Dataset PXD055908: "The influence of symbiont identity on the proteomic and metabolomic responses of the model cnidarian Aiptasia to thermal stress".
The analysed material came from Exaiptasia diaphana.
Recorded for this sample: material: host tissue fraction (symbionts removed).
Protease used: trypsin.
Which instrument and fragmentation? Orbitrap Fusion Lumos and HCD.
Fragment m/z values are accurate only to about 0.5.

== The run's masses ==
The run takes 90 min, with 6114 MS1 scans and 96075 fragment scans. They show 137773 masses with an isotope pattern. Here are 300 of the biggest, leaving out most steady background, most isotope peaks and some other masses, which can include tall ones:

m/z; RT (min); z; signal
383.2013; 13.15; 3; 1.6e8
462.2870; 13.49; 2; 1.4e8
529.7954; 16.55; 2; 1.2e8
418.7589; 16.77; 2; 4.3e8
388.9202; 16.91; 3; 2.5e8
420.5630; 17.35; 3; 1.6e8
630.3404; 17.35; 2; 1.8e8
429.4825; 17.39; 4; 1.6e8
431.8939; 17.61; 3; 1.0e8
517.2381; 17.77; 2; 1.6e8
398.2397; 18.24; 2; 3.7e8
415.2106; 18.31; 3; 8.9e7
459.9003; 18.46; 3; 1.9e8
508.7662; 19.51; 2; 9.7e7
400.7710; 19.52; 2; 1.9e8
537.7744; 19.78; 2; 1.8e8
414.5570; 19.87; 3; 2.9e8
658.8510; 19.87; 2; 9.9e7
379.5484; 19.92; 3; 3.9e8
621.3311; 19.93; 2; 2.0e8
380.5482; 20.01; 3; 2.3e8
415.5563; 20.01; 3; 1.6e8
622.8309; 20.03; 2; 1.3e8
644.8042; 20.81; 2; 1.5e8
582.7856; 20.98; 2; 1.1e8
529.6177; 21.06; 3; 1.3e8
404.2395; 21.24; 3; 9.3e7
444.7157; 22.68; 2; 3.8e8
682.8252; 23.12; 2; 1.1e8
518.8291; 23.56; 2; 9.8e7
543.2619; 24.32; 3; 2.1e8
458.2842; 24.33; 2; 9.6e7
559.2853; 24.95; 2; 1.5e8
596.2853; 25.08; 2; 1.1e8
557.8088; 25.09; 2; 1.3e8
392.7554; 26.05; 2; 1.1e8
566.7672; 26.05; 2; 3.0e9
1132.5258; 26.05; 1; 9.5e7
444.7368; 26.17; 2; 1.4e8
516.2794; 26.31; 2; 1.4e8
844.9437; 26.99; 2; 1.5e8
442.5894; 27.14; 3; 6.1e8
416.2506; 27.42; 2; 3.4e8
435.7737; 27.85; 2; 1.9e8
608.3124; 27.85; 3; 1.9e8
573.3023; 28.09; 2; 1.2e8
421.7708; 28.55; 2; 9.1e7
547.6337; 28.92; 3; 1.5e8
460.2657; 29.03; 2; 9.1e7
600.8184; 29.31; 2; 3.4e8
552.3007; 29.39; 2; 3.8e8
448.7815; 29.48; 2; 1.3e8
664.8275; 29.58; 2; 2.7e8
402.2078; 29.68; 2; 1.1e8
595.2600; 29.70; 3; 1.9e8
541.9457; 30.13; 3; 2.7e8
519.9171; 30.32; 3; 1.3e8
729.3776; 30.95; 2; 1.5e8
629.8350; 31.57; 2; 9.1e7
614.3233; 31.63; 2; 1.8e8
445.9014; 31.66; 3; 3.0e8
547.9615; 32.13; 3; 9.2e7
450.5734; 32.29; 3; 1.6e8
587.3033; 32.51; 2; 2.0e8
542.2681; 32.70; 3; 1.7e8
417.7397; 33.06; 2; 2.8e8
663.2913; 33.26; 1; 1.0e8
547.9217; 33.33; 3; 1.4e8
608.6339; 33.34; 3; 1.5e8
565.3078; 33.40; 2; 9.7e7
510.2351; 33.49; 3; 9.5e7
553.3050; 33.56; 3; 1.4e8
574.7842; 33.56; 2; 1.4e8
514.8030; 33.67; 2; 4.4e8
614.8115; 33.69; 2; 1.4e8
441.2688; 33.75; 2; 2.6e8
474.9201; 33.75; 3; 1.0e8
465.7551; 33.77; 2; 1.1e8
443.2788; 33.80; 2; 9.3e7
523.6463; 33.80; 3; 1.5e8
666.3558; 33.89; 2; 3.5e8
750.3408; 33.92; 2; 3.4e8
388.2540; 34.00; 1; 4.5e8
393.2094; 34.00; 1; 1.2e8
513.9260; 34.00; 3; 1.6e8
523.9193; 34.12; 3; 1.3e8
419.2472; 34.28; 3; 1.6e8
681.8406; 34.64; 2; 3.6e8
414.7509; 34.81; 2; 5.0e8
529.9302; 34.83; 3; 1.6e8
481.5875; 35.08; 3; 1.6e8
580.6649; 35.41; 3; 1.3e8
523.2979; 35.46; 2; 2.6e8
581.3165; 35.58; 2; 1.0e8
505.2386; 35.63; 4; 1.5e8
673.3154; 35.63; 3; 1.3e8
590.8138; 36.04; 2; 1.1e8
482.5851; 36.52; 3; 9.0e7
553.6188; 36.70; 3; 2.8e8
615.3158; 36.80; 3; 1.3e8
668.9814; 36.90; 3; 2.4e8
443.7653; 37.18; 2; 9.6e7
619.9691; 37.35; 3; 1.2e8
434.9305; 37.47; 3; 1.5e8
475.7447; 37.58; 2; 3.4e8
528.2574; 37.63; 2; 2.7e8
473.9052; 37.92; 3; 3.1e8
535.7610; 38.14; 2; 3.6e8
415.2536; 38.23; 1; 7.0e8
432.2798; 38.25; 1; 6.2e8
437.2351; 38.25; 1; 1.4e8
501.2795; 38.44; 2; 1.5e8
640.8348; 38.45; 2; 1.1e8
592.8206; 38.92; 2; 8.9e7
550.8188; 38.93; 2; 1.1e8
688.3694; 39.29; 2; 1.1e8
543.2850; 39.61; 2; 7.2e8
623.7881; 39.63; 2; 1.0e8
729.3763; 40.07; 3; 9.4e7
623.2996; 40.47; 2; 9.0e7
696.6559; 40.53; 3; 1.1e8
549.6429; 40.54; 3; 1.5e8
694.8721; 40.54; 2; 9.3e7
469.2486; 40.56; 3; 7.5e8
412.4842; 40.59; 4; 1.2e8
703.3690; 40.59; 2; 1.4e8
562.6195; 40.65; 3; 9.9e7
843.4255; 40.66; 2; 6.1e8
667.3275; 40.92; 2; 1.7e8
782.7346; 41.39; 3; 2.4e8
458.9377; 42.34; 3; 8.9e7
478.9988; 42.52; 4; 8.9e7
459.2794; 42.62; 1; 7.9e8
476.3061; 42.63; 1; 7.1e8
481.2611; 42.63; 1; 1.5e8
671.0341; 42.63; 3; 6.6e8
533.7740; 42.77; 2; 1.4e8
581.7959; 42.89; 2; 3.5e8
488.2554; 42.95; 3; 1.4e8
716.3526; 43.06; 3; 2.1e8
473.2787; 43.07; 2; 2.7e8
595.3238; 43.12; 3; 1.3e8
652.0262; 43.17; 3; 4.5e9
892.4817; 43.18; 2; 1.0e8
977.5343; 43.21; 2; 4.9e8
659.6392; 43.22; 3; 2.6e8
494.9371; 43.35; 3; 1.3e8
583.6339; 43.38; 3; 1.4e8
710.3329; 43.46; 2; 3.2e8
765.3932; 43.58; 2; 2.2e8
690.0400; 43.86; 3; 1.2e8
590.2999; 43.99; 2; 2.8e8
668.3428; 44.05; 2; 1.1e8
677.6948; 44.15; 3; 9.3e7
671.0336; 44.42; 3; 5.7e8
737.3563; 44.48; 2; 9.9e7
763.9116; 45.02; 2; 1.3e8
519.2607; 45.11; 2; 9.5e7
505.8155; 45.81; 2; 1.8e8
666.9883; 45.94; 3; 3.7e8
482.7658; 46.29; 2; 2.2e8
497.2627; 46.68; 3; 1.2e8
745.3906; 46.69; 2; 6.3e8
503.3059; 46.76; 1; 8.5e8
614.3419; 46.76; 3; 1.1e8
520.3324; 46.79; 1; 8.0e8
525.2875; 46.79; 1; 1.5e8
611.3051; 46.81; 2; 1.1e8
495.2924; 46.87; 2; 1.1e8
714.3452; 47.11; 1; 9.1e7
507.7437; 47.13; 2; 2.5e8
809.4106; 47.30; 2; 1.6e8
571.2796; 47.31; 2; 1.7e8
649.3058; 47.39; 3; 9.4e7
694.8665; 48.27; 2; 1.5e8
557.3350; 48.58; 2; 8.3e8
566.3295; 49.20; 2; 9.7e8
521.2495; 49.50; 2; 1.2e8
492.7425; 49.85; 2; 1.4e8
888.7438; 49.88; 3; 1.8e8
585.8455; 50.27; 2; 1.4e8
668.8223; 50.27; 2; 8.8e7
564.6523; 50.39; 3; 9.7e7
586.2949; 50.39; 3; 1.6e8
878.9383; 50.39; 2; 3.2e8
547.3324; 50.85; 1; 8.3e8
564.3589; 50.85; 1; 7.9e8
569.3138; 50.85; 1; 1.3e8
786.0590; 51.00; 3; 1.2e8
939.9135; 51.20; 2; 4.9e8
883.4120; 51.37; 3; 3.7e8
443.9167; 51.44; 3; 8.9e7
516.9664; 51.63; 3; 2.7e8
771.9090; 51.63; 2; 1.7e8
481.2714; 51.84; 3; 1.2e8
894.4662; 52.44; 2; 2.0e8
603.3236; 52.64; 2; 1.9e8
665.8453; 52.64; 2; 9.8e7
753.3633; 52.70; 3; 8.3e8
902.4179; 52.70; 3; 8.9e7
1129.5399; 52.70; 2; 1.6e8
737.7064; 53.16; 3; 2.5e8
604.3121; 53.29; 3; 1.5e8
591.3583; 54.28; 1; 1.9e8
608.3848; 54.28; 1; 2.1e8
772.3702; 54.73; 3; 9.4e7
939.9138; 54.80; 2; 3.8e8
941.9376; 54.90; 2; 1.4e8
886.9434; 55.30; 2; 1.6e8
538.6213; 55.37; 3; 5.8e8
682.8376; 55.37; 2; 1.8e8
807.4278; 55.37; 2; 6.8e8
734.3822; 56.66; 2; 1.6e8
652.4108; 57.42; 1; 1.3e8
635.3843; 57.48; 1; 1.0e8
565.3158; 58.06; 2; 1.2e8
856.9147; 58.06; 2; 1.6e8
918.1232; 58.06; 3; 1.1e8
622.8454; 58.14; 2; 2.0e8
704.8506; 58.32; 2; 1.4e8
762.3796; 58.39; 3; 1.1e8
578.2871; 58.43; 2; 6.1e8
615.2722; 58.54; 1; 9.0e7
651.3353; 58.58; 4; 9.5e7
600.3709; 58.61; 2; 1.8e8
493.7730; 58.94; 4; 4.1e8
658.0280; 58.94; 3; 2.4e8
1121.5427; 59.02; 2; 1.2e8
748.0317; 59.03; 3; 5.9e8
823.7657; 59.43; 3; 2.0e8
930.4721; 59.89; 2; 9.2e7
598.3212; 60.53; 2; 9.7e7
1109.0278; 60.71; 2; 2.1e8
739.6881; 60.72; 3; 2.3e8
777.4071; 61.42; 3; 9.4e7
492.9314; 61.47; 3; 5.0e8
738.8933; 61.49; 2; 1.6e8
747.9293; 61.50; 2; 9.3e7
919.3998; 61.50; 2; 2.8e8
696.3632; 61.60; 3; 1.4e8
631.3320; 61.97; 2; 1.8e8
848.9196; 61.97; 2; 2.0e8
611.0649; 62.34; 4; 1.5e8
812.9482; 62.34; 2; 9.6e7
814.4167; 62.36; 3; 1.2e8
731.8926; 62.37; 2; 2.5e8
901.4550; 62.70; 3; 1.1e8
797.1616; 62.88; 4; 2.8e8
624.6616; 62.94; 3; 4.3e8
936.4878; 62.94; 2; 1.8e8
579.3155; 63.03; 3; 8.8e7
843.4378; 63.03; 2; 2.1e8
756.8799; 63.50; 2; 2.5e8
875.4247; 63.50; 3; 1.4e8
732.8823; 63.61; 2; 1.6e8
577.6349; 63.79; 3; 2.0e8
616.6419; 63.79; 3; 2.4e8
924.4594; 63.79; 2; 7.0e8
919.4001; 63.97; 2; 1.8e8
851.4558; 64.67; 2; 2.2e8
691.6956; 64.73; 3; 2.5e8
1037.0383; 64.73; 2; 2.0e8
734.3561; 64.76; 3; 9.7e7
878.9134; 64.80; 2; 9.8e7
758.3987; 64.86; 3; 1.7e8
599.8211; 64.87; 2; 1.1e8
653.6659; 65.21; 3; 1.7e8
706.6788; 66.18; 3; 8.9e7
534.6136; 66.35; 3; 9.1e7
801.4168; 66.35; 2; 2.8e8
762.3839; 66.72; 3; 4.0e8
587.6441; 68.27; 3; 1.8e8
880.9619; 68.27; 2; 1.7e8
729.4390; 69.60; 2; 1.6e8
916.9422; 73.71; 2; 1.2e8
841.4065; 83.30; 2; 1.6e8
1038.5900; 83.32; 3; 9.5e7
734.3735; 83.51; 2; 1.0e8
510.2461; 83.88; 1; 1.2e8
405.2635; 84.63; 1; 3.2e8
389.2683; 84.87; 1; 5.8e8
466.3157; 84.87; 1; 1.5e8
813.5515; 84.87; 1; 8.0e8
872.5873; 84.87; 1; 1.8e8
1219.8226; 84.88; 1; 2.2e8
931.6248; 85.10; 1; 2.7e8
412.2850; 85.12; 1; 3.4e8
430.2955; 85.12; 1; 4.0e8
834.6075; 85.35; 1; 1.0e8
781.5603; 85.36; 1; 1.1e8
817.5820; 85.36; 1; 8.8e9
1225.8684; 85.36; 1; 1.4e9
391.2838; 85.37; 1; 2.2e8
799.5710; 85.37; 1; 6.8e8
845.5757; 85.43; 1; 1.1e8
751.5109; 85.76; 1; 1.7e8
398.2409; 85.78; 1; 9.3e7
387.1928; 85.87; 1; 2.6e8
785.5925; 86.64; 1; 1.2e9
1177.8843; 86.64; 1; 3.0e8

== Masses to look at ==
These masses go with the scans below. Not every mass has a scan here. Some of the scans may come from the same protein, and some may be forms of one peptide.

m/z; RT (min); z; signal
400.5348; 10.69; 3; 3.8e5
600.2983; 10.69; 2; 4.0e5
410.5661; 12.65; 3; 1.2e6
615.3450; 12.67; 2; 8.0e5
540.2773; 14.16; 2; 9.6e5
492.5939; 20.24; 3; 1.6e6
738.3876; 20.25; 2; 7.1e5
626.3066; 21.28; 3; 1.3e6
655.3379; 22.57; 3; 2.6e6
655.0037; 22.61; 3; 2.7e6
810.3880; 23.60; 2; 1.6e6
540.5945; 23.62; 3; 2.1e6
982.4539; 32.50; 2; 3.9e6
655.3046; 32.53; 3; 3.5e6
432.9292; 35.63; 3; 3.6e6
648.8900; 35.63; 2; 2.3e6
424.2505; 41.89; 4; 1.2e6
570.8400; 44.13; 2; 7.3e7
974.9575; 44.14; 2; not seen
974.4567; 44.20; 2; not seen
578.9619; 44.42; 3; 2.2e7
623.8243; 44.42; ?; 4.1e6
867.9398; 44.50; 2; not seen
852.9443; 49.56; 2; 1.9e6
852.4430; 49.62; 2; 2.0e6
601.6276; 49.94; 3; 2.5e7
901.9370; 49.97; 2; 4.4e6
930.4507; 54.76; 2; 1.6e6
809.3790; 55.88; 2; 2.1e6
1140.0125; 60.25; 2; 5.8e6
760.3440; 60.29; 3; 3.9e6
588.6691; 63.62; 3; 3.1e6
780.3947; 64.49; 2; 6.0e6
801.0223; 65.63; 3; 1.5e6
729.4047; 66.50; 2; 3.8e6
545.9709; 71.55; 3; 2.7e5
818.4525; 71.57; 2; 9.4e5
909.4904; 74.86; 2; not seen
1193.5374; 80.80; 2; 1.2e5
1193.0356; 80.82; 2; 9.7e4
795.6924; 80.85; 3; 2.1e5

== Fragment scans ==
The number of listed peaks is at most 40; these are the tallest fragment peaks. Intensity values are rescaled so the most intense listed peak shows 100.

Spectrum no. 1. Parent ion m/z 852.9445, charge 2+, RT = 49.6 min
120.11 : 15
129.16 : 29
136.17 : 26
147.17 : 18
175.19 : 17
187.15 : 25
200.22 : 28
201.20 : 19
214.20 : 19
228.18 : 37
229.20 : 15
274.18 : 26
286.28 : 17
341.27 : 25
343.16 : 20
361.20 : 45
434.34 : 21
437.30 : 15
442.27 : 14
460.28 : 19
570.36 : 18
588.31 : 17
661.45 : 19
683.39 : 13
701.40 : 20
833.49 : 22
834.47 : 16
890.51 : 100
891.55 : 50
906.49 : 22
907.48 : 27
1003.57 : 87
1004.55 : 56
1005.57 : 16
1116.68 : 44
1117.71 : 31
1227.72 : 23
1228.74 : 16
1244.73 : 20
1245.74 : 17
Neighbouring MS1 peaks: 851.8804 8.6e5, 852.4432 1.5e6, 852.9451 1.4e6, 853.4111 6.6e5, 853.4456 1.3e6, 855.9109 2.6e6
Top candidate: SSGEVQIIGGDNLSSLK via the M+1 peak (0.99)
From: Hypoxanthine phosphoribosyltransferase (A0A913XL03)
Annotated peaks:
890.51  y9
1003.57  y10
1004.55  y10 iso1
891.55  y9 iso1
361.20  b4
1116.68  y11
1117.71  y11 iso1
129.16  y1-18
1227.72  y12-17
833.49  y8
434.34  y4
701.40  b7
343.16  b4-18
1244.73  y12
661.45  y6
214.20  b3-18
460.28  b5
147.17  y1 or a2
570.36  b6-18
588.31  b6
175.19  b2
1245.74  y12 iso1
1228.74  y12-17 iso1
442.27  b5-18
683.39  b7-18

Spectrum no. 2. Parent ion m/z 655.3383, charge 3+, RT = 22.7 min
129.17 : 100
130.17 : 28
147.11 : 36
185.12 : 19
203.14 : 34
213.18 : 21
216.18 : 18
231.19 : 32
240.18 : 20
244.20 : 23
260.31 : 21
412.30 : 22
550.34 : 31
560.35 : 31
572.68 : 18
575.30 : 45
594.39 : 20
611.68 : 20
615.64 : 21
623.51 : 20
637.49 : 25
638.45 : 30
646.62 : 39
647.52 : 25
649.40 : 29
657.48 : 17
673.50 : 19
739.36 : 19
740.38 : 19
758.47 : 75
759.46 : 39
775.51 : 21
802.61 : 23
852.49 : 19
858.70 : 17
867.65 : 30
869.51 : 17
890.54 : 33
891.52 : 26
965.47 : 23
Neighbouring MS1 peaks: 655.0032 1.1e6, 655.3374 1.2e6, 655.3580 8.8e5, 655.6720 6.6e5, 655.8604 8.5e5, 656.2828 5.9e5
Top candidate: TEEKLQESKDSLGSLGNK via the M+1 peak (0.99)
From: Tropomyosin (A0A913XTS2)
Annotated peaks:
129.17  y1-18
575.30  y6
147.11  y1
203.14  a2
890.54  y9
231.19  b2
638.45  b11(2+)
649.40  p-18(3+)
244.20  y2-17
802.61  y15(2+)
412.30  y12(3+)
775.51  y8
213.18  b2-18
216.18  y4(2+)

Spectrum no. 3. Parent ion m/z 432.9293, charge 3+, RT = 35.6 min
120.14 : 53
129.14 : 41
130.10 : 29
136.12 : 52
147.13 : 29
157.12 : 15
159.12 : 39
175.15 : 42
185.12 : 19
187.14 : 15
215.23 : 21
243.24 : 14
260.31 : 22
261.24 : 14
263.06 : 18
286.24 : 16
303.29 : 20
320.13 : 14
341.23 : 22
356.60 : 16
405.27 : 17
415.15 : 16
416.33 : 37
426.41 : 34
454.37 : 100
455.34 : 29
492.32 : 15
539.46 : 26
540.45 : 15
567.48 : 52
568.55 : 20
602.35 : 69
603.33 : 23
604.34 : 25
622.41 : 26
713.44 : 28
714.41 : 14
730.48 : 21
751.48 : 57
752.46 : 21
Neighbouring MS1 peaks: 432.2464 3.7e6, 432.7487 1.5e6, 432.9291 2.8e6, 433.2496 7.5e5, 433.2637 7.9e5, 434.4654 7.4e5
Top candidate: RLALLQGELQR (0.99)
From: Tropomyosin (A0A913XTS2)
Annotated peaks:
454.37  b4
602.35  y5
567.48  b5
175.15  y1
129.14  a1
416.33  y3
455.34  b4 iso1
713.44  y6-17
603.33  y5 iso1
341.23  b3
730.48  y6
303.29  y2
568.55  b5 iso1
286.24  y2-17
157.12  y1-18
714.41  y6-17 iso1

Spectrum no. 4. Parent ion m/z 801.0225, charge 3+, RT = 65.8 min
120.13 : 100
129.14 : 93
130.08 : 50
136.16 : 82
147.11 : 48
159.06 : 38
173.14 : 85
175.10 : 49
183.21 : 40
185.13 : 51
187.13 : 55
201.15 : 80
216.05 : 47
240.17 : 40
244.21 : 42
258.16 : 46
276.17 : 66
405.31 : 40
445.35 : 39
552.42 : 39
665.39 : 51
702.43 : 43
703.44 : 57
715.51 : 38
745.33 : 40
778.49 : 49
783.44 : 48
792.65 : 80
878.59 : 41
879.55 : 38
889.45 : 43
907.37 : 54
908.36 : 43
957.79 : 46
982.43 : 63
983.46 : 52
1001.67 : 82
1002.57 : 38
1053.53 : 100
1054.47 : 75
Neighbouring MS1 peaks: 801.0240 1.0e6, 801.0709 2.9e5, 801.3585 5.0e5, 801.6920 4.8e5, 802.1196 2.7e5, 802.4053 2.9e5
Top candidate: SIEDEM[Oxidation]GEISQIADSDLFEKE (0.99)
From: Tropomyosin (A0A913XTS2)
Annotated peaks:
1053.53  y9
120.13  F immonium
173.14  a2
201.15  b2
1054.47  y9 iso1
276.17  y2
982.43  y8
907.37  b8
665.39  y5
405.31  y3
552.42  y4

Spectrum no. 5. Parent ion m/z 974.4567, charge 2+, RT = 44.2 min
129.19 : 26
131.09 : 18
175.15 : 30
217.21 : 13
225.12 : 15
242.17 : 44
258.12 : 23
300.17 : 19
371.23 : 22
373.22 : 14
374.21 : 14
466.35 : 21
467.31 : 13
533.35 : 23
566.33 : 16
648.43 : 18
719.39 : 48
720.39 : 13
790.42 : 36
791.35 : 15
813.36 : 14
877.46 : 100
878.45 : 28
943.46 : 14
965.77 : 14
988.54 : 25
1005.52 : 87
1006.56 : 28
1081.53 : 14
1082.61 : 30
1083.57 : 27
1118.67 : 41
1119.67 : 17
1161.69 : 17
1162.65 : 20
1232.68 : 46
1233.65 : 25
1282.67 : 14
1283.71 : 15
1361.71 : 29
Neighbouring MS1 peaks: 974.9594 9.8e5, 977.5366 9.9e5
Top candidate: IQESEENLQSAGENMIR (0.99)
From: Tropomyosin (A0A913XTS2)
Annotated peaks:
877.46  y8
1005.52  y9
719.39  y6
1232.68  y11
242.17  b2
1118.67  y10
790.42  y7
175.15  y1
1361.71  y12
878.45  y8 iso1
1006.56  y9 iso1
988.54  y9-17
1233.65  y11 iso1
533.35  y4
371.23  b3
1119.67  y10 iso1
791.35  y7 iso1
225.12  b2-17
943.46  b8
965.77  p-18(2+)
813.36  b7-17
720.39  y6 iso1

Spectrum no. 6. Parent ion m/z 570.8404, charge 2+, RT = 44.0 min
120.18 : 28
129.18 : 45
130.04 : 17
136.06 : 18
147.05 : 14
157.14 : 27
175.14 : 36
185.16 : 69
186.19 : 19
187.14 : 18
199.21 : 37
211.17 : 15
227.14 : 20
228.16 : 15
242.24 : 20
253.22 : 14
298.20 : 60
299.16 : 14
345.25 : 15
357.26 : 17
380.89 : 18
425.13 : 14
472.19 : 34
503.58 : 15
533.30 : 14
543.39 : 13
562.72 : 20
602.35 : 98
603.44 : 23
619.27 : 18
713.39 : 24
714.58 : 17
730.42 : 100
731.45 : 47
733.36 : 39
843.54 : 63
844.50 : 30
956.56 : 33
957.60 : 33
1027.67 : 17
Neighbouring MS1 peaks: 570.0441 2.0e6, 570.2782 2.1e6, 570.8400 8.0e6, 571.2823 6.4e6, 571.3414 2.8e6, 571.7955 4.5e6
Against scan 3, the neutral mass is about 156.10 Da lighter. Recurring here: that scan's y1, y5 and y6. Shifted by that mass: scan 3's b3 to 185.16 (b2 here), b4 to 298.20 (b3 here).
Top candidate: LALLQGELQR (0.99)
From: Tropomyosin (A0A913XTS2)
Annotated peaks:
730.42  y6
602.35  y5
185.16  b2
843.54  y7
298.20  b3
731.45  y6 iso1
175.14  y1
956.56  y8
844.50  y7 iso1
157.14  a2 or y1-18
713.39  y6-17
603.44  y5 iso1
1027.67  y9

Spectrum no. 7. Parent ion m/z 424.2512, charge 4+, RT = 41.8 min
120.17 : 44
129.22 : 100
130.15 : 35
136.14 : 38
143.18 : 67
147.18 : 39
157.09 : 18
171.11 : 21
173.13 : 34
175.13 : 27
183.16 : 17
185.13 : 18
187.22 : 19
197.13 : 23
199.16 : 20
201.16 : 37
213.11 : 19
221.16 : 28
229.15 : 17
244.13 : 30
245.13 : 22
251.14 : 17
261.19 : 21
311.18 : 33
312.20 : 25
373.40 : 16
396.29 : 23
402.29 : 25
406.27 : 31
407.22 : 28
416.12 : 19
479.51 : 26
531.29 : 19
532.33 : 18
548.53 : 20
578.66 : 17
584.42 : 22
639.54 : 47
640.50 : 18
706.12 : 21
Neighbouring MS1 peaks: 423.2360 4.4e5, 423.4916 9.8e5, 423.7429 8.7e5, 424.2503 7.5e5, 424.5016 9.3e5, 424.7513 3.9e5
Top candidate: unknown

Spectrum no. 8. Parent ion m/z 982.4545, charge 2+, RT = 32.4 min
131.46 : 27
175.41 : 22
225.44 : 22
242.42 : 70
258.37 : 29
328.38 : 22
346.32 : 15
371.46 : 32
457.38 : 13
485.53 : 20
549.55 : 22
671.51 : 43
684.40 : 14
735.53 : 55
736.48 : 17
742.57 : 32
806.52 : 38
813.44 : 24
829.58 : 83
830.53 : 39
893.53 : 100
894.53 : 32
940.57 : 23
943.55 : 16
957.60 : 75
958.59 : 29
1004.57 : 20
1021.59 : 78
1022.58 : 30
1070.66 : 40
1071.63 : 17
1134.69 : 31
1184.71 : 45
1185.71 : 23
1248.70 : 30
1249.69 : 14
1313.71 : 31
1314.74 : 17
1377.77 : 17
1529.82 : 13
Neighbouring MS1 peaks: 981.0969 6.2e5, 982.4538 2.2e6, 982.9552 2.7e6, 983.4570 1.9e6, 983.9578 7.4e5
Against scan 5, this peptide measures about 16.00 Da heavier. Recurring here: that scan's b2, b3, b8 and y1. Moved by the same mass: scan 5's y4 to 549.55, y6 to 735.53, y7 to 806.52, y8 to 893.53, y9 to 1021.59.
Top candidate: IQESEENLQSAGENM[Oxidation]IR (0.99)
From: Tropomyosin (A0A913XTS2)
Annotated peaks:
893.53  y8
1021.59  y9
242.42  b2
735.53  y6
806.52  y7
371.46  b3
894.53  y8 iso1
1134.69  y10
1022.58  y9 iso1
1248.70  y11
813.44  b7-17
175.41  y1
549.55  y4
1004.57  y9-17
1377.77  y12
736.48  y6 iso1
943.55  b8
1249.69  y11 iso1
1529.82  b14

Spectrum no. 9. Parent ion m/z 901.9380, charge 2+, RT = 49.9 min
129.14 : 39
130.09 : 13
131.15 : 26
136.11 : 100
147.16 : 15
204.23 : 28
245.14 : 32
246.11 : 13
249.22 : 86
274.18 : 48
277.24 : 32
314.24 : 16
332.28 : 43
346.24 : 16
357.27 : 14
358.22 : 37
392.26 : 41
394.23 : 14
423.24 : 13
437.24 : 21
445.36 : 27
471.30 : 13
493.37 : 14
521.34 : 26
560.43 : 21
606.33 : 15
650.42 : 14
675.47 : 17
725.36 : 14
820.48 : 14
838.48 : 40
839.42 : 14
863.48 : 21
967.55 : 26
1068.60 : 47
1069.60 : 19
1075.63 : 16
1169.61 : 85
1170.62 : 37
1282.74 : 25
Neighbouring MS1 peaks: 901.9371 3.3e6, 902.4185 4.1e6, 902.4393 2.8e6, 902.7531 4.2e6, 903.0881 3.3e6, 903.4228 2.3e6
Top candidate: YLDELTTEYDDIKGK (0.99)
From: Tropomyosin (A0A913XTS2)
Annotated peaks:
249.22  a2
1169.61  y10
1068.60  y9
332.28  y3
392.26  b3
838.48  y7
129.14  y1-18
1170.62  y10 iso1
277.24  b2
204.23  y2
445.36  y4
521.34  b4
967.55  y8
1282.74  y11
560.43  y5
1069.60  y9 iso1
675.47  y6
314.24  y3-18
147.16  y1
606.33  a5
839.42  y7 iso1
493.37  a4
820.48  y7-18 or y14(2+)

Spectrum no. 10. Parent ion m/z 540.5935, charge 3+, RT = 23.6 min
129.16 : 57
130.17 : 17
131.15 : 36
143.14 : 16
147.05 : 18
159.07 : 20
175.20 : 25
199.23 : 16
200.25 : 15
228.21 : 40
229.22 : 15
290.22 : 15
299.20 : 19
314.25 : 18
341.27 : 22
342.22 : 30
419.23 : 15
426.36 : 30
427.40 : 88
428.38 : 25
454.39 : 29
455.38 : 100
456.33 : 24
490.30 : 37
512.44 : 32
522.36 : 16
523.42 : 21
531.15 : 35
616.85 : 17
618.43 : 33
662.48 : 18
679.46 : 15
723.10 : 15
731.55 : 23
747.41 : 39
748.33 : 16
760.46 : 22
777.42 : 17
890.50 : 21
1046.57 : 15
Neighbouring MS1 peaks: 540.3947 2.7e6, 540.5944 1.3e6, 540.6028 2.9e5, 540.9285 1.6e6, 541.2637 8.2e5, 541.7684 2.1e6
Top candidate: LNAM[Oxidation]KDAIEQAEDR (0.99)
From: Tropomyosin (A0A913XTS2)
Annotated peaks:
228.21  b2
747.41  y6
490.30  y4
618.43  y5
175.20  y1
760.46  b7
299.20  b3
748.33  y6 iso1
419.23  y3
290.22  y2
1046.57  y9

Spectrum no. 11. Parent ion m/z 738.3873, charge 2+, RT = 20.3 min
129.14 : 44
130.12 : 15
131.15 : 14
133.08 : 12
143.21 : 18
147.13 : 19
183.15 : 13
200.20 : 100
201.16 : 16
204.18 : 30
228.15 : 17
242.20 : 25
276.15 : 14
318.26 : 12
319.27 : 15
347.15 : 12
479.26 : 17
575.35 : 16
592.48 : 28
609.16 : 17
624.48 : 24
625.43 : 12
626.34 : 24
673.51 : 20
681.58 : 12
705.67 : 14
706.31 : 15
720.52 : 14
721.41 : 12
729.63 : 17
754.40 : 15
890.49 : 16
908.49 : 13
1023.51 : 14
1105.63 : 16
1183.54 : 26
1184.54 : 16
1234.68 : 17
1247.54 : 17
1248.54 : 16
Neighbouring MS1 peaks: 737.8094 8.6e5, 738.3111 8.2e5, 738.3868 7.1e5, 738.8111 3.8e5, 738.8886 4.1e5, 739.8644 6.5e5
Top candidate: LQESKDSLGSLGNK (0.99)
From: Tropomyosin (A0A913XTS2)
Annotated peaks:
129.14  y1-18
242.20  b2
147.13  y1
1234.68  y12
729.63  p-18(2+)
575.35  y6
1105.63  y11
890.49  y9
318.26  y3

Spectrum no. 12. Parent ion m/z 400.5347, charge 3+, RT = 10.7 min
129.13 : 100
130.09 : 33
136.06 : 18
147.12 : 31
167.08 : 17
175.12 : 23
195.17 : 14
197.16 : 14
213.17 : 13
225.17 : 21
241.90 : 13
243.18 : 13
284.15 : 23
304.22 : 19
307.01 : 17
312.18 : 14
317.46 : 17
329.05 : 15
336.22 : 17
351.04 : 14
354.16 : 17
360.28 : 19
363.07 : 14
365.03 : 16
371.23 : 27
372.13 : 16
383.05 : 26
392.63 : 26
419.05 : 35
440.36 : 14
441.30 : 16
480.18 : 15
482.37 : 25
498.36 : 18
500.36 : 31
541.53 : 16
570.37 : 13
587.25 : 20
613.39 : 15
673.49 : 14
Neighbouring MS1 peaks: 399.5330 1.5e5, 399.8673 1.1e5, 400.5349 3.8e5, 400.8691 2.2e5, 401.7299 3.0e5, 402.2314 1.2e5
Top candidate: KAEEELESHK (0.99)
From: Tropomyosin (A0A913XTS2)
Annotated peaks:
129.13  y1-18
147.12  y1
500.36  y4
371.23  y3
284.15  y2
587.25  b5
354.16  y3-17
613.39  y5
312.18  b3-17

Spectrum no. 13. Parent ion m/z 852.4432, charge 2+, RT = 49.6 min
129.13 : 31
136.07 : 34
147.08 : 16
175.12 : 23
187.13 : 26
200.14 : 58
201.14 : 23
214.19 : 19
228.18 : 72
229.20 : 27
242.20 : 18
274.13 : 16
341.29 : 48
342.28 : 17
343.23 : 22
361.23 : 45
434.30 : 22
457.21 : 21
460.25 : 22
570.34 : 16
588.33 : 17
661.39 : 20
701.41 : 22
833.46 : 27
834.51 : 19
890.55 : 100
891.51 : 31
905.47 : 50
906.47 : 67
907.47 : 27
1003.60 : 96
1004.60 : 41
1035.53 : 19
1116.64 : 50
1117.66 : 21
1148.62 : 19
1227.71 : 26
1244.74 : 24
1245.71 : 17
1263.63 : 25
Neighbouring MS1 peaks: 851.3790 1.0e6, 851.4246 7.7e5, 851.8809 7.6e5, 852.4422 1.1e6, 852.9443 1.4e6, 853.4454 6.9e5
Top candidate: SSGEVQIIGGDNLSSLK (0.99)
From: Hypoxanthine phosphoribosyltransferase (A0A913XL03)
Annotated peaks:
890.55  y9
1003.60  y10
1116.64  y11
361.23  b4
1004.60  y10 iso1
129.13  y1-18
891.51  y9 iso1
833.46  y8
1227.71  y12-17
1244.74  y12
175.12  b2
434.30  y4
343.23  b4-18
460.25  b5
701.41  b7
1117.66  y11 iso1
661.39  y6
214.19  b3-18
242.20  y2-18
1245.71  y12 iso1
588.33  b6
570.34  b6-18
147.08  a2 or y1

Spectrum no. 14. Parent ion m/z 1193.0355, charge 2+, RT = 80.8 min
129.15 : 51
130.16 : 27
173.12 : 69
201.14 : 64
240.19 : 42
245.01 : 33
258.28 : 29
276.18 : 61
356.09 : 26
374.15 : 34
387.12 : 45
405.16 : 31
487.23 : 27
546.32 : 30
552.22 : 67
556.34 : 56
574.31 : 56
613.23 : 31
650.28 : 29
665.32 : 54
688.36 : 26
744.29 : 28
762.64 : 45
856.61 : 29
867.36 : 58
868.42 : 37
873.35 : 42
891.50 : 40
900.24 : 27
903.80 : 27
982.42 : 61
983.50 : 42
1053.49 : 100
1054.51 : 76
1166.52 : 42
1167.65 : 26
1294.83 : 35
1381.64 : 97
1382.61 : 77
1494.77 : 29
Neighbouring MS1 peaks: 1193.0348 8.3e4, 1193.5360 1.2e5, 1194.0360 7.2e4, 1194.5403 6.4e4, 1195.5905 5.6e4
Against scan 4, this peptide measures about 15.99 Da lighter. Shared peaks include that scan's b2, y2, y3, y4, y5, y8 and y9. Shifted by that mass: scan 4's b8 to 891.50.
Top candidate: SIEDEMGEISQIADSDLFEKE (0.99)
From: Tropomyosin (A0A913XTS2)
Annotated peaks:
1053.49  y9
1381.64  y12
1382.61  y12 iso1
1054.51  y9 iso1
173.12  a2
552.22  y4
201.14  b2
982.42  y8
276.18  y2
867.36  y7
556.34  b5-18
574.31  b5
665.32  y5
983.50  y8 iso1
873.35  b8-18
1166.52  y10
891.50  b8
868.42  y7 iso1
1294.83  y11
405.16  y3
258.28  y2-18
1494.77  y13
744.29  b7-18
1167.65  y10 iso1

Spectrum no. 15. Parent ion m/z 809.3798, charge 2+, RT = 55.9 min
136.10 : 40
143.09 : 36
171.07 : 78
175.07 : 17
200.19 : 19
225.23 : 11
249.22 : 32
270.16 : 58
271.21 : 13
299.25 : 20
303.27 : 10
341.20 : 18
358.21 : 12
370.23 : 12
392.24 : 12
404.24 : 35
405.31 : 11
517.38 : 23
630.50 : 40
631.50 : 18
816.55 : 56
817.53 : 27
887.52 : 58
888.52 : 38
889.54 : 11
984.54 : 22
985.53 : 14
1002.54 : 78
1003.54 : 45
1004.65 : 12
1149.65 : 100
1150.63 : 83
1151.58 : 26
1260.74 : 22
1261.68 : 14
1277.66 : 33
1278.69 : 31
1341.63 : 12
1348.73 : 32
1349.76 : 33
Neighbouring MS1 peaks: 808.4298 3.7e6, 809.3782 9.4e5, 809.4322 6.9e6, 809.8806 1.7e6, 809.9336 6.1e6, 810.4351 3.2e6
Top candidate: YLDELTTEYDDIK (0.90)
From: Tropomyosin (A0A913XTS2)
Annotated peaks:
249.22  a2
984.54  y8
985.53  y8 iso1
1341.63  y11
392.24  b3
358.21  y3-17

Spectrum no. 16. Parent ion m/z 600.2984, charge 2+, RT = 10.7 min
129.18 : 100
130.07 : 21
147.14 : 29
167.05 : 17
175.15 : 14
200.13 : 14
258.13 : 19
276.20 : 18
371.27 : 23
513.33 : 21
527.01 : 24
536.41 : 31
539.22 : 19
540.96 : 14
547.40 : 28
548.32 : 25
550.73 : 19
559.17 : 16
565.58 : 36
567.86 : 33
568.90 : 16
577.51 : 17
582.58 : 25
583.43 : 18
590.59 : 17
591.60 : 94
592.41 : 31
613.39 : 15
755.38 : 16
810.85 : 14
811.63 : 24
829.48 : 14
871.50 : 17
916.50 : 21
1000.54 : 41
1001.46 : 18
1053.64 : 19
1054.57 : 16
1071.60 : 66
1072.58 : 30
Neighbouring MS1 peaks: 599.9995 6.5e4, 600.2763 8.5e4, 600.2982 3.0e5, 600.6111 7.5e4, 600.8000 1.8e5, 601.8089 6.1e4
The same neutral mass as scan 12, in a different charge state and at about the same time. The peaks in common include that scan's y1, y3 and y5.
Top candidate: KAEEELESHK (0.99)
From: Tropomyosin (A0A913XTS2)
Annotated peaks:
129.18  y1-18
591.60  p-18(2+)
1071.60  y9
1000.54  y8
536.41  y9(2+)
1072.58  y9 iso1
147.14  y1
371.27  y3
916.50  b8
1053.64  b9
1001.46  y8 iso1
871.50  y7
613.39  y5
829.48  b7
200.13  b2

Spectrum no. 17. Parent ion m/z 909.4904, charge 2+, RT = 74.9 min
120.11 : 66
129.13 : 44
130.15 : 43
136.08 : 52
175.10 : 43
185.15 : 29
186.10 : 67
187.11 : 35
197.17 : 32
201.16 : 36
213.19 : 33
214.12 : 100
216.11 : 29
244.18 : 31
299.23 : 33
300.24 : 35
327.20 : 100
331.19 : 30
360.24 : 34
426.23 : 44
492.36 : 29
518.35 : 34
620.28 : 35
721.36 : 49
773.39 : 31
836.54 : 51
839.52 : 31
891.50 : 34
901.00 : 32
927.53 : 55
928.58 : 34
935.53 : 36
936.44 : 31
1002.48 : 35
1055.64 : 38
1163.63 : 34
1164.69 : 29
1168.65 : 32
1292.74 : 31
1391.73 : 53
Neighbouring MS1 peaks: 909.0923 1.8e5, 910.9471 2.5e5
Top candidate: NVLVVEDIVDTGATMLK via the M+1 peak (0.99)
From: Hypoxanthine phosphoribosyltransferase (A0A913XL03)
Annotated peaks:
327.20  b3
214.12  b2
186.10  a2
1391.73  y13
836.54  y8
721.36  y7
426.23  b4
129.13  y1-18
935.53  y9
620.28  y6
1163.63  y11
299.23  a3
197.17  b2-17
1292.74  y12
1164.69  y11 iso1
492.36  y4

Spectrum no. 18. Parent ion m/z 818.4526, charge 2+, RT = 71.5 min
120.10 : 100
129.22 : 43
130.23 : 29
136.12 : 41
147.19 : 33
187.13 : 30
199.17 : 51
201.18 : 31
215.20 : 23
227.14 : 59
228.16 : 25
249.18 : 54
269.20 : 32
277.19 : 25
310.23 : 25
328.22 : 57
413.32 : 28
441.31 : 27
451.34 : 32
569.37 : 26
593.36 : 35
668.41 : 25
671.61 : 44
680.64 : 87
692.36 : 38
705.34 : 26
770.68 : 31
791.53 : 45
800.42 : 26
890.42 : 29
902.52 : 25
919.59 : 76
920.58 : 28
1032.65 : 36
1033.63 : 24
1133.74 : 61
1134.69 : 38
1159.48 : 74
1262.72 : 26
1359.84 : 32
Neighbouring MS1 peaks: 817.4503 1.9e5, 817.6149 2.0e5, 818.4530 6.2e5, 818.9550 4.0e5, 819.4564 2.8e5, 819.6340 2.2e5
Top candidate: FEPETIQVVSLFVK (0.99)
From: Hypoxanthine phosphoribosyltransferase (A0A913XL03)
Annotated peaks:
680.64  y12(2+)
919.59  y8
1133.74  y10
249.18  a2
791.53  y7
129.22  y1-18
692.36  y6
1134.69  y10 iso1
1032.65  y9
593.36  y5
147.19  y1
1359.84  y12
920.58  y8 iso1
1262.72  y11
277.19  b2
902.52  y8-17
1033.63  y9 iso1

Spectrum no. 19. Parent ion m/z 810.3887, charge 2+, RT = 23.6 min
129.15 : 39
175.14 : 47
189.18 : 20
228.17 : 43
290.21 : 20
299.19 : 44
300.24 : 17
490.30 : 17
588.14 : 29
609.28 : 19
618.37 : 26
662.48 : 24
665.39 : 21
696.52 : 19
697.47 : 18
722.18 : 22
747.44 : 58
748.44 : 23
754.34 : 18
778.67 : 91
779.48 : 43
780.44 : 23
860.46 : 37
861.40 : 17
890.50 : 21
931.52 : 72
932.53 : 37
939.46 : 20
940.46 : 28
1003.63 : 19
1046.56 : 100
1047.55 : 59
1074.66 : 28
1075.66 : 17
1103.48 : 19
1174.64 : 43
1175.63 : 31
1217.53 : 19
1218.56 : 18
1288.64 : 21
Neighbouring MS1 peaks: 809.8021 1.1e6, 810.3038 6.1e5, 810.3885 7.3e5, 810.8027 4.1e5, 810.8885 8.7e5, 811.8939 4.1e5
Same neutral mass as scan 10, in a different charge state and at about the same time. Shared peaks include scan 10's b2, b3, y1, y2, y4, y5, y6 and y9.
Top candidate: LNAM[Oxidation]KDAIEQAEDR (0.99)
From: Tropomyosin (A0A913XTS2)
Annotated peaks:
1046.56  y9
931.52  y8
1047.55  y9 iso1
747.44  y6
175.14  y1
299.19  b3
228.17  b2
1174.64  y10
932.53  y8 iso1
860.46  y7
1175.63  y10 iso1
588.14  y10(2+)
618.37  y5
748.44  y6 iso1
290.21  y2
490.30  y4
861.40  y7 iso1

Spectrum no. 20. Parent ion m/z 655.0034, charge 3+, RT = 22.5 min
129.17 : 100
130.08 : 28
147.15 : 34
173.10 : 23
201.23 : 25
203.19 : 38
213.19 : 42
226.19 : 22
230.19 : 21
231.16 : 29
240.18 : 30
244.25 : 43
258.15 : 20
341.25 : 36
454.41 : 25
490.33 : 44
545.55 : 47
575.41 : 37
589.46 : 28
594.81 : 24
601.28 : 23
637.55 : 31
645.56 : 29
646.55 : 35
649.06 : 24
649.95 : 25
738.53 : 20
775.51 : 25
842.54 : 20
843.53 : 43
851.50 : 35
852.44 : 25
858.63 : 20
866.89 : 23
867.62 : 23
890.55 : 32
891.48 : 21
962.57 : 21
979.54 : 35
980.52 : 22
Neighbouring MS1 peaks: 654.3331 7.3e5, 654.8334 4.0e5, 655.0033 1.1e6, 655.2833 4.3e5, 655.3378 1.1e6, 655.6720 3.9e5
Relative to scan 11, this peptide measures about 487.23 Da heavier. Recurring here: scan 11's y1, y6 and y9.
Top candidate: TEEKLQESKDSLGSLGNK (0.99)
From: Tropomyosin (A0A913XTS2)
Annotated peaks:
129.17  y1-18
213.19  b2-18
203.19  a2
575.41  y6
147.15  y1
890.55  y9
231.16  b2
775.51  y8
649.06  p-18(3+)
594.81  b10(2+)
601.28  b5
866.89  y16(2+)
891.48  y9 iso1
858.63  b7 or y16-17(2+)
738.53  y14(2+)

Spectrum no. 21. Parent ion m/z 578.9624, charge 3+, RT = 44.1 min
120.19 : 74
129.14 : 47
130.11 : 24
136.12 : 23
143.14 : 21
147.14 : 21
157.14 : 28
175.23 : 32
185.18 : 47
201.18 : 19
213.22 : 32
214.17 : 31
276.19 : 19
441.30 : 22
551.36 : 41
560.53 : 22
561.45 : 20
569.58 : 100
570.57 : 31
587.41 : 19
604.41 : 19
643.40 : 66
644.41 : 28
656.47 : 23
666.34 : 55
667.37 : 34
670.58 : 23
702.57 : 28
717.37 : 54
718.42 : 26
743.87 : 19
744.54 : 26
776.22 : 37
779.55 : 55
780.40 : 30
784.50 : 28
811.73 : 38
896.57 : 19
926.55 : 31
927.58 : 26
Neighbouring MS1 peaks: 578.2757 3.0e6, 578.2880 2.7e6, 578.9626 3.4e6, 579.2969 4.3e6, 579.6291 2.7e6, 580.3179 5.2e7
Top candidate: IAFM[Oxidation]QDELKPLEER (0.90)
From: Tropomyosin (A0A913XTS2)
Annotated peaks:
120.19  F immonium
643.40  y5
185.18  b2
811.73  y13(2+)
776.22  y12(2+)
175.23  y1
702.57  y11(2+)
644.41  y5 iso1
157.14  a2 or y1-18

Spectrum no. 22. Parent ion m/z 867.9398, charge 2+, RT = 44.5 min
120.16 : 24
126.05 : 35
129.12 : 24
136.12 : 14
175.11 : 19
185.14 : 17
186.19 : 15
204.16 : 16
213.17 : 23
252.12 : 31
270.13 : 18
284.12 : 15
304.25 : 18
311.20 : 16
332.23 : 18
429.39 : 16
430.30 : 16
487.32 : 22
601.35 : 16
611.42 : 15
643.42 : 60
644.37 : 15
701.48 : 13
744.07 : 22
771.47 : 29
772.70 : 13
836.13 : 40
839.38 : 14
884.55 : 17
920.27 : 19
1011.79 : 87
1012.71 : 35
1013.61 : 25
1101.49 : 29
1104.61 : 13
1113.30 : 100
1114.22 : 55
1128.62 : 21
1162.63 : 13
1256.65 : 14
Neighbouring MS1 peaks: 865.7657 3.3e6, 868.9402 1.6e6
The same neutral mass as scan 21, at another charge and at about the same time. Shared peaks include that scan's b2, y1 and y5.
Top candidate: IAFM[Oxidation]QDELKPLEER (0.99)
From: Tropomyosin (A0A913XTS2)
Annotated peaks:
643.42  y5
771.47  y6
1013.61  y8
120.16  F immonium
1128.62  y9
175.11  y1
332.23  b3
304.25  a3 or y2
884.55  y7
185.14  b2
644.37  y5 iso1
1256.65  y10

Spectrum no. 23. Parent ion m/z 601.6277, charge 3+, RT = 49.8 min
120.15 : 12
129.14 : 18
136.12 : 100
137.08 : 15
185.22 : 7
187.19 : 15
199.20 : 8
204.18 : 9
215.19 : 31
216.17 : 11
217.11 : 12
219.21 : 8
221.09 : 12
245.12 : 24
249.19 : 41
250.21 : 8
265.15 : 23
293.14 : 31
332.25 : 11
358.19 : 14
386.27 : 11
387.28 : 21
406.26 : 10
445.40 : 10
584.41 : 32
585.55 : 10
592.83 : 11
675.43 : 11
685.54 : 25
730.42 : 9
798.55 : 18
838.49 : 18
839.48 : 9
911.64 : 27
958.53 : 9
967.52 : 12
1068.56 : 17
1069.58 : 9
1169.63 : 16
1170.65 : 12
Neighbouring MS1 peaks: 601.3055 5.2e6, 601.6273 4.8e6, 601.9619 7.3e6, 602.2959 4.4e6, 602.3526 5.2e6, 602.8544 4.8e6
Same neutral mass as scan 9, at another charge and at about the same time. Shared peaks include that scan's y2, y3, y4, y6, y7, y8, y9 and y10.
Top candidate: YLDELTTEYDDIKGK (0.99)
From: Tropomyosin (A0A913XTS2)
Annotated peaks:
136.12  Y immonium
249.19  a2
838.49  y7
129.14  y1-18
1068.56  y9
1169.63  y10
187.19  y2-17
967.52  y8
1170.65  y10 iso1
332.25  y3
675.43  y6
445.40  y4
204.18  y2
1069.58  y9 iso1
839.48  y7 iso1

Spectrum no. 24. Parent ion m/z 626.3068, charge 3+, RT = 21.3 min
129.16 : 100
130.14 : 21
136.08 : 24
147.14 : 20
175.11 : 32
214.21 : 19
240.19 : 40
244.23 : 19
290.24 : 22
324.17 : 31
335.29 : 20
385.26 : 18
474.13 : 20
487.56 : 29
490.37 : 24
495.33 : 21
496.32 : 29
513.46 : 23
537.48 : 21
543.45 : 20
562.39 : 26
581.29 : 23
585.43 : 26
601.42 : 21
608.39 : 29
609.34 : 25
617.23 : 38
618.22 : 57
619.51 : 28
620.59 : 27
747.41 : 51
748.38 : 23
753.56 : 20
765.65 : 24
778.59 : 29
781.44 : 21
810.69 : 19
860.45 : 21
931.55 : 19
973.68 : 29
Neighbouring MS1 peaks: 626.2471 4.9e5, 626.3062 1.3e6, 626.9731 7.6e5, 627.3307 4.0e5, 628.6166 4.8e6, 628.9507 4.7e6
Relative to scan 19, the neutral mass is about 257.14 Da heavier. Shared peaks include that scan's y1, y2, y4, y5, y6, y7 and y8.
Top candidate: EKLNAM[Oxidation]KDAIEQAEDR (0.99)
From: Tropomyosin (A0A913XTS2)
Annotated peaks:
618.22  y5
747.41  y6
240.19  b2-18
175.11  y1
490.37  y4
748.38  y6 iso1
290.24  y2
601.42  y5-17
860.45  y7
474.13  b8(2+)
931.55  y8
810.69  y14(2+)

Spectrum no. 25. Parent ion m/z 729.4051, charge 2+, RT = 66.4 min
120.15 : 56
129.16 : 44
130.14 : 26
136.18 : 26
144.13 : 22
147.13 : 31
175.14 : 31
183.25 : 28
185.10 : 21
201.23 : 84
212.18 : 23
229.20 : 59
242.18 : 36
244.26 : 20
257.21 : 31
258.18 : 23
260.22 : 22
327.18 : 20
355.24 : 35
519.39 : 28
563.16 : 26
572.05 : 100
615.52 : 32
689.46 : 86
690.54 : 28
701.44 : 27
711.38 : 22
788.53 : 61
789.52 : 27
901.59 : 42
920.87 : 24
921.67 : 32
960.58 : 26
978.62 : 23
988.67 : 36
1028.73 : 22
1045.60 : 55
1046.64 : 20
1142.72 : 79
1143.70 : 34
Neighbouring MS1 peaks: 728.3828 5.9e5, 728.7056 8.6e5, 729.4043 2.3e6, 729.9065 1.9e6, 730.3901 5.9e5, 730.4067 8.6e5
Top candidate: DLSPGSLVGLC[Carbamidomethyl]VLK (0.99)
From: Hypoxanthine phosphoribosyltransferase (A0A913XL03)
Annotated peaks:
572.05  y11(2+)
689.46  y6
201.23  a2
1142.72  y11
788.53  y7
229.20  b2
1045.60  y10
129.16  y1-18
901.59  y8
242.18  y2-18
988.67  y9
1143.70  y11 iso1
615.52  y12(2+)
147.13  y1
690.54  y6 iso1
519.39  y4
789.52  y7 iso1
212.18  b2-17
260.22  y2
1028.73  y10-17
1046.64  y10 iso1

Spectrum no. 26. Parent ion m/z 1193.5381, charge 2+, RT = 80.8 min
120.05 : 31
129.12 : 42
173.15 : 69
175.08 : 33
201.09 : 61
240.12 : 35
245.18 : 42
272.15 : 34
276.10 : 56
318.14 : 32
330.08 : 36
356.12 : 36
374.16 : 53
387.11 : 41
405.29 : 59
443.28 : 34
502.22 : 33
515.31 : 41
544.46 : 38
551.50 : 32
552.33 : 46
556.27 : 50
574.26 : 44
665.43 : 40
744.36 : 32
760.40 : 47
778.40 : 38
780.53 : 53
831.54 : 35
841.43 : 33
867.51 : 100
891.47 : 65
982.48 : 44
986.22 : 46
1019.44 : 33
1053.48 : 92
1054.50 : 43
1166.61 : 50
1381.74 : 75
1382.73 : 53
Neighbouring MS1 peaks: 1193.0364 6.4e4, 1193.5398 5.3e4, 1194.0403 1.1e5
Top candidate: SIEDEMGEISQIADSDLFEKE via the M+1 peak (0.99)
From: Tropomyosin (A0A913XTS2)
Annotated peaks:
867.51  y7
1053.48  y9
1381.74  y12
173.15  a2
891.47  b8
201.09  b2
405.29  y3
276.10  y2
1382.73  y12 iso1
780.53  y6
1166.61  y10
556.27  b5-18
552.33  y4
574.26  b5
982.48  y8
1054.50  y9 iso1
665.43  y5
330.08  b3
744.36  b7-18
120.05  F immonium

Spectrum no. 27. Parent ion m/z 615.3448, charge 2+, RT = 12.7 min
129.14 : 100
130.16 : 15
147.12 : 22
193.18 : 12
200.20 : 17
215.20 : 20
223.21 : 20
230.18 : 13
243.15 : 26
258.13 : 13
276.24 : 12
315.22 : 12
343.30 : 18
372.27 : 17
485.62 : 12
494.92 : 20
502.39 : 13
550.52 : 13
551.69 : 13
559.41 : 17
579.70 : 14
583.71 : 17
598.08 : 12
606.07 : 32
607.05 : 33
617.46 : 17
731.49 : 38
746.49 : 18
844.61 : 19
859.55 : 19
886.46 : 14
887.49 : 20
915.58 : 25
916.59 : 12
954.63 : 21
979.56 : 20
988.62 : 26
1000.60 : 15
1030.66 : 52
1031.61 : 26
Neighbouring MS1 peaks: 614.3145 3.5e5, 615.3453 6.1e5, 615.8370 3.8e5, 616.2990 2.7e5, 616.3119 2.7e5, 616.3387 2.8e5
Top candidate: AKDAIALRDEK (0.99)
From: Tropomyosin (A0A913XTS2)
Annotated peaks:
129.14  y1-18
1030.66  y9
731.49  y6
606.07  p-18(2+)
1031.61  y9 iso1
915.58  y8
147.12  y1
954.63  b9
844.61  y7
200.20  b2
258.13  y2-18
276.24  y2
315.22  b3
916.59  y8 iso1

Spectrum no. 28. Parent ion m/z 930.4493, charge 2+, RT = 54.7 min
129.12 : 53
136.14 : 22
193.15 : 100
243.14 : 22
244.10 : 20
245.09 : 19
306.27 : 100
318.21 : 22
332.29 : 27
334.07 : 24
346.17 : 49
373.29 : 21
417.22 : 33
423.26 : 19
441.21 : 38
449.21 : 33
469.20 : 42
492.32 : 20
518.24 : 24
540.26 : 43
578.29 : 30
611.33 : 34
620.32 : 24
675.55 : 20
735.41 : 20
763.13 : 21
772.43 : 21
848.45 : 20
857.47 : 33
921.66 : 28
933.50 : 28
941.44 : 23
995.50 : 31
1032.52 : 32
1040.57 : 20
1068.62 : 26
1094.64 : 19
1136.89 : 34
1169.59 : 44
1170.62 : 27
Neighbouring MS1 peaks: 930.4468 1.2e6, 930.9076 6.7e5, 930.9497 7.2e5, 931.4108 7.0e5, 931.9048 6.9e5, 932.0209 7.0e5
Against scan 9, this peptide measures about 57.02 Da heavier. Recurring here: that scan's y3, y6, y9 and y10. Shifted by that mass: that scan's b2 to 334.07, b3 to 449.21, b4 to 578.29.
Top candidate: [Carbamidomethyl]-YLDELTTEYDDIKGK (0.65)
From: Tropomyosin (A0A913XTS2), if the peptide is right
Annotated peaks:
306.27  a2
193.15  a1
129.12  y1-18
1169.59  y10
449.21  b3
857.47  b14(2+)
578.29  b4
921.66  p-18(2+)
332.29  y3
1170.62  y10 iso1
1068.62  y9
334.07  b2
136.14  Y immonium
675.55  y6

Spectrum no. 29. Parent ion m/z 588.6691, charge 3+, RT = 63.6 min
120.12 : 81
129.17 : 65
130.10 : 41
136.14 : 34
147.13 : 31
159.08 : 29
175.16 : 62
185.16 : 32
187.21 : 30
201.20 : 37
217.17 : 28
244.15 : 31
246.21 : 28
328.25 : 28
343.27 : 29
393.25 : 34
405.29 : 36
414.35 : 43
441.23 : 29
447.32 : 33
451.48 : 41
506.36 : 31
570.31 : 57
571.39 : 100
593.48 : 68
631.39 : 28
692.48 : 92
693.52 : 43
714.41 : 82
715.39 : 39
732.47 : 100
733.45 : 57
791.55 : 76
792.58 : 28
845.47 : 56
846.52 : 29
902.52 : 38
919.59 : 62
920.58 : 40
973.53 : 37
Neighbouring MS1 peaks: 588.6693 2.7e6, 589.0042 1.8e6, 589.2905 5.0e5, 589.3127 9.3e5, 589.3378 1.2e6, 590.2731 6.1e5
Relative to scan 18, the neutral mass is about 128.09 Da heavier. Recurring here: that scan's y1, y5, y6, y7 and y8. Moved by the same mass: that scan's b2 to 405.29 (b3 here).
Top candidate: KFEPETIQVVSLFVK (0.99)
From: Hypoxanthine phosphoribosyltransferase (A0A913XL03)
Annotated peaks:
732.47  b6
692.48  y6
714.41  b6-18
120.12  F immonium
791.55  y7
593.48  y5
129.17  y1-18
919.59  y8
733.45  b6 iso1
845.47  b7
693.52  y6 iso1
920.58  y8 iso1
715.39  b6-18 iso1
973.53  b8
405.29  b3
393.25  y3
147.13  y1
506.36  y4
846.52  b7 iso1
631.39  b5
792.58  y7 iso1
246.21  y2

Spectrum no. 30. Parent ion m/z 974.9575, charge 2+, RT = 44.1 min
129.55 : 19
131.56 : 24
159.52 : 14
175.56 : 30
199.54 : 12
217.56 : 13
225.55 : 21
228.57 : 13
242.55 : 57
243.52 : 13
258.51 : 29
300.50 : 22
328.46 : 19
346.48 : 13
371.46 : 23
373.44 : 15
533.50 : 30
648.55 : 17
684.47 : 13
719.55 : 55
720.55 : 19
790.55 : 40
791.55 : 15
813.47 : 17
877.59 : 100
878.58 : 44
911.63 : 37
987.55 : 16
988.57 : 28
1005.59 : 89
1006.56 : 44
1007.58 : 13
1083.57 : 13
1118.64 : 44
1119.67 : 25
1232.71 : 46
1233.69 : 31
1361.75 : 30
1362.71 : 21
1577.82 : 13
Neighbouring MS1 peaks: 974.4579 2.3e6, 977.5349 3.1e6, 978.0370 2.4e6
Top candidate: IQESEENLQSAGENMIR via the M+1 peak (0.99)
From: Tropomyosin (A0A913XTS2)
Annotated peaks:
877.59  y8
1005.59  y9
242.55  b2
719.55  y6
1232.71  y11
1118.64  y10
878.58  y8 iso1
1006.56  y9 iso1
790.55  y7
1233.69  y11 iso1
533.50  y4
175.56  y1
1361.75  y12
988.57  y9-17
1119.67  y10 iso1
371.46  b3
1362.71  y12 iso1
720.55  y6 iso1
813.47  b7-17
987.55  y9-18
791.55  y7 iso1
1577.82  y14

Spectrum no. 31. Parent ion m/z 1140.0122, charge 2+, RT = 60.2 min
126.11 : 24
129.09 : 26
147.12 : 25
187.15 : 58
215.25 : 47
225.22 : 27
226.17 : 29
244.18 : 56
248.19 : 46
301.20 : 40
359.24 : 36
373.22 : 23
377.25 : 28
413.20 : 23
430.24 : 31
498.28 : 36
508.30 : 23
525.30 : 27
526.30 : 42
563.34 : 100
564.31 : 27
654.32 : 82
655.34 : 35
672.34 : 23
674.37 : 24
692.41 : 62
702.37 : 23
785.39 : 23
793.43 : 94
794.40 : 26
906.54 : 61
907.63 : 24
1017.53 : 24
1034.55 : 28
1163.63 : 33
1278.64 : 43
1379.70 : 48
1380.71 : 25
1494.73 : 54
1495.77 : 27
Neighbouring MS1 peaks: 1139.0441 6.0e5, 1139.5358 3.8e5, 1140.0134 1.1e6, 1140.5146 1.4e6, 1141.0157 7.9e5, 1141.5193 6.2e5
Top candidate: ELGENELDTDEQLTEWETK (0.99)
From: Tropomyosin (A0A913XTS2)
Annotated peaks:
563.34  y4
793.43  y6
654.32  b6-18
692.41  y5
906.54  y7
1494.73  y12
1379.70  y11
215.25  a2
248.19  y2
1278.64  y10
526.30  b5-17
359.24  y3-18
655.34  b6-18 iso1
1163.63  y9
226.17  b2-17
1034.55  y8
377.25  y3
1495.77  y12 iso1
225.22  b2-18
525.30  b5-18
564.31  y4 iso1
129.09  y1-18
794.40  y6 iso1
1380.71  y11 iso1
147.12  y1
674.37  y5-18
907.63  y7 iso1
1017.53  y8-17
785.39  b7
672.34  b6

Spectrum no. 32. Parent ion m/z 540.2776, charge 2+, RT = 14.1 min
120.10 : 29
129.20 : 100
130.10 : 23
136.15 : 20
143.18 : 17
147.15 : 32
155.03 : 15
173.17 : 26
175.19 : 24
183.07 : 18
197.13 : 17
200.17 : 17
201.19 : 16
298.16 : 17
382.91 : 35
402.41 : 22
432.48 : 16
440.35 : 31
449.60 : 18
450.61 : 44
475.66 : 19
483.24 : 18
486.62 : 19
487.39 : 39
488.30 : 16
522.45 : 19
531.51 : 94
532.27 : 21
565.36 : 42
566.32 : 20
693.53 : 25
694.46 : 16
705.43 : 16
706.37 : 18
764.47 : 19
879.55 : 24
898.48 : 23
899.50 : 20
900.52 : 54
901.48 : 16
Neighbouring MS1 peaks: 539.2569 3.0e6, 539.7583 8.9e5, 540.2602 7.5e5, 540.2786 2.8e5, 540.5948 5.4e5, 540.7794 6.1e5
Top candidate: EADAKYNLR (0.99)
From: Tropomyosin (A0A913XTS2)
Annotated peaks:
531.51  p-18(2+)
565.36  y4
382.91  y6(2+)
440.35  y7(2+)
173.17  a2
693.53  y5
879.55  y7
175.19  y1
402.41  y3
566.32  y4 iso1
136.15  Y immonium
764.47  y6
183.07  b2-18
298.16  b3-18
201.19  b2

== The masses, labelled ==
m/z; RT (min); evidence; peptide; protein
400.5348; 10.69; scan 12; KAEEELESHK; Tropomyosin (A0A913XTS2)
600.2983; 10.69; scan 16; KAEEELESHK; Tropomyosin (A0A913XTS2)
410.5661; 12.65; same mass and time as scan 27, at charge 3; AKDAIALRDEK; Tropomyosin (A0A913XTS2)
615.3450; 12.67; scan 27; AKDAIALRDEK; Tropomyosin (A0A913XTS2)
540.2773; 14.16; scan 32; EADAKYNLR; Tropomyosin (A0A913XTS2)
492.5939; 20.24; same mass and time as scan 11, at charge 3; LQESKDSLGSLGNK; Tropomyosin (A0A913XTS2)
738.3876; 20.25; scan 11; LQESKDSLGSLGNK; Tropomyosin (A0A913XTS2)
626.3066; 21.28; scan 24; EKLNAM[Oxidation]KDAIEQAEDR; Tropomyosin (A0A913XTS2)
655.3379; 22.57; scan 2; TEEKLQESKDSLGSLGNK via the M+1 peak; Tropomyosin (A0A913XTS2)
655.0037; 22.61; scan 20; TEEKLQESKDSLGSLGNK; Tropomyosin (A0A913XTS2)
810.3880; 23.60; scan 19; LNAM[Oxidation]KDAIEQAEDR; Tropomyosin (A0A913XTS2)
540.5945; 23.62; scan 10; LNAM[Oxidation]KDAIEQAEDR; Tropomyosin (A0A913XTS2)
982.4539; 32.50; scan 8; IQESEENLQSAGENM[Oxidation]IR; Tropomyosin (A0A913XTS2)
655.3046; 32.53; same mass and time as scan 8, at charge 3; IQESEENLQSAGENM[Oxidation]IR; Tropomyosin (A0A913XTS2)
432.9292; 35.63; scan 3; RLALLQGELQR; Tropomyosin (A0A913XTS2)
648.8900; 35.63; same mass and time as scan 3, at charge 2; RLALLQGELQR; Tropomyosin (A0A913XTS2)
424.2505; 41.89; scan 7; no label; -
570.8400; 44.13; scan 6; LALLQGELQR; Tropomyosin (A0A913XTS2)
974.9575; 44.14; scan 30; IQESEENLQSAGENMIR via the M+1 peak; Tropomyosin (A0A913XTS2)
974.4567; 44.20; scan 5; IQESEENLQSAGENMIR; Tropomyosin (A0A913XTS2)
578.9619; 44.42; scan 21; IAFM[Oxidation]QDELKPLEER; Tropomyosin (A0A913XTS2)
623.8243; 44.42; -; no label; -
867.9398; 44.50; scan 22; IAFM[Oxidation]QDELKPLEER; Tropomyosin (A0A913XTS2)
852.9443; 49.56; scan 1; SSGEVQIIGGDNLSSLK via the M+1 peak; Hypoxanthine phosphoribosyltransferase (A0A913XL03)
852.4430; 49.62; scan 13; SSGEVQIIGGDNLSSLK; Hypoxanthine phosphoribosyltransferase (A0A913XL03)
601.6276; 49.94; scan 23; YLDELTTEYDDIKGK; Tropomyosin (A0A913XTS2)
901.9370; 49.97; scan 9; YLDELTTEYDDIKGK; Tropomyosin (A0A913XTS2)
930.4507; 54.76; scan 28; [Carbamidomethyl]-YLDELTTEYDDIKGK (uncertain); Tropomyosin (A0A913XTS2), if the peptide is right
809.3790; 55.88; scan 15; YLDELTTEYDDIK; Tropomyosin (A0A913XTS2)
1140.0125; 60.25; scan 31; ELGENELDTDEQLTEWETK; Tropomyosin (A0A913XTS2)
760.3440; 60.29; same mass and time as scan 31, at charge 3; ELGENELDTDEQLTEWETK; Tropomyosin (A0A913XTS2)
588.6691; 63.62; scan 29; KFEPETIQVVSLFVK; Hypoxanthine phosphoribosyltransferase (A0A913XL03)
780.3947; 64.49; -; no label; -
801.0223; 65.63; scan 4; SIEDEM[Oxidation]GEISQIADSDLFEKE; Tropomyosin (A0A913XTS2)
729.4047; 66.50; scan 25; DLSPGSLVGLC[Carbamidomethyl]VLK; Hypoxanthine phosphoribosyltransferase (A0A913XL03)
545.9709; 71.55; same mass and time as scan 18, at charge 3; FEPETIQVVSLFVK; Hypoxanthine phosphoribosyltransferase (A0A913XL03)
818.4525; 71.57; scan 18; FEPETIQVVSLFVK; Hypoxanthine phosphoribosyltransferase (A0A913XL03)
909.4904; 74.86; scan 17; NVLVVEDIVDTGATMLK via the M+1 peak; Hypoxanthine phosphoribosyltransferase (A0A913XL03)
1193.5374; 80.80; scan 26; SIEDEMGEISQIADSDLFEKE via the M+1 peak; Tropomyosin (A0A913XTS2)
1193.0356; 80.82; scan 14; SIEDEMGEISQIADSDLFEKE; Tropomyosin (A0A913XTS2)
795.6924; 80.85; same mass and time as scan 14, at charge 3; SIEDEMGEISQIADSDLFEKE; Tropomyosin (A0A913XTS2)

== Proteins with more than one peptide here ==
- Scans 1, 13, 17, 18, 25 and 29: 5 peptides of Hypoxanthine phosphoribosyltransferase (A0A913XL03). These scans cover residues 81-94, 135-151, 154-170 and 177-191 of its 244 residues.
- Scans 2, 3, 4, 5, 6, 8, 9, 10, 11, 12, 14, 15, 16, 19, 20, 21, 22, 23, 24, 26, 27, 30, 31 and 32: 15 peptides of Tropomyosin (A0A913XTS2). These scans cover residues 6-30, 38-47, 49-77, 87-116, 148-164, 183-196, 210-224 and 227-247 of its 247 residues. Scan 28 may belong here too.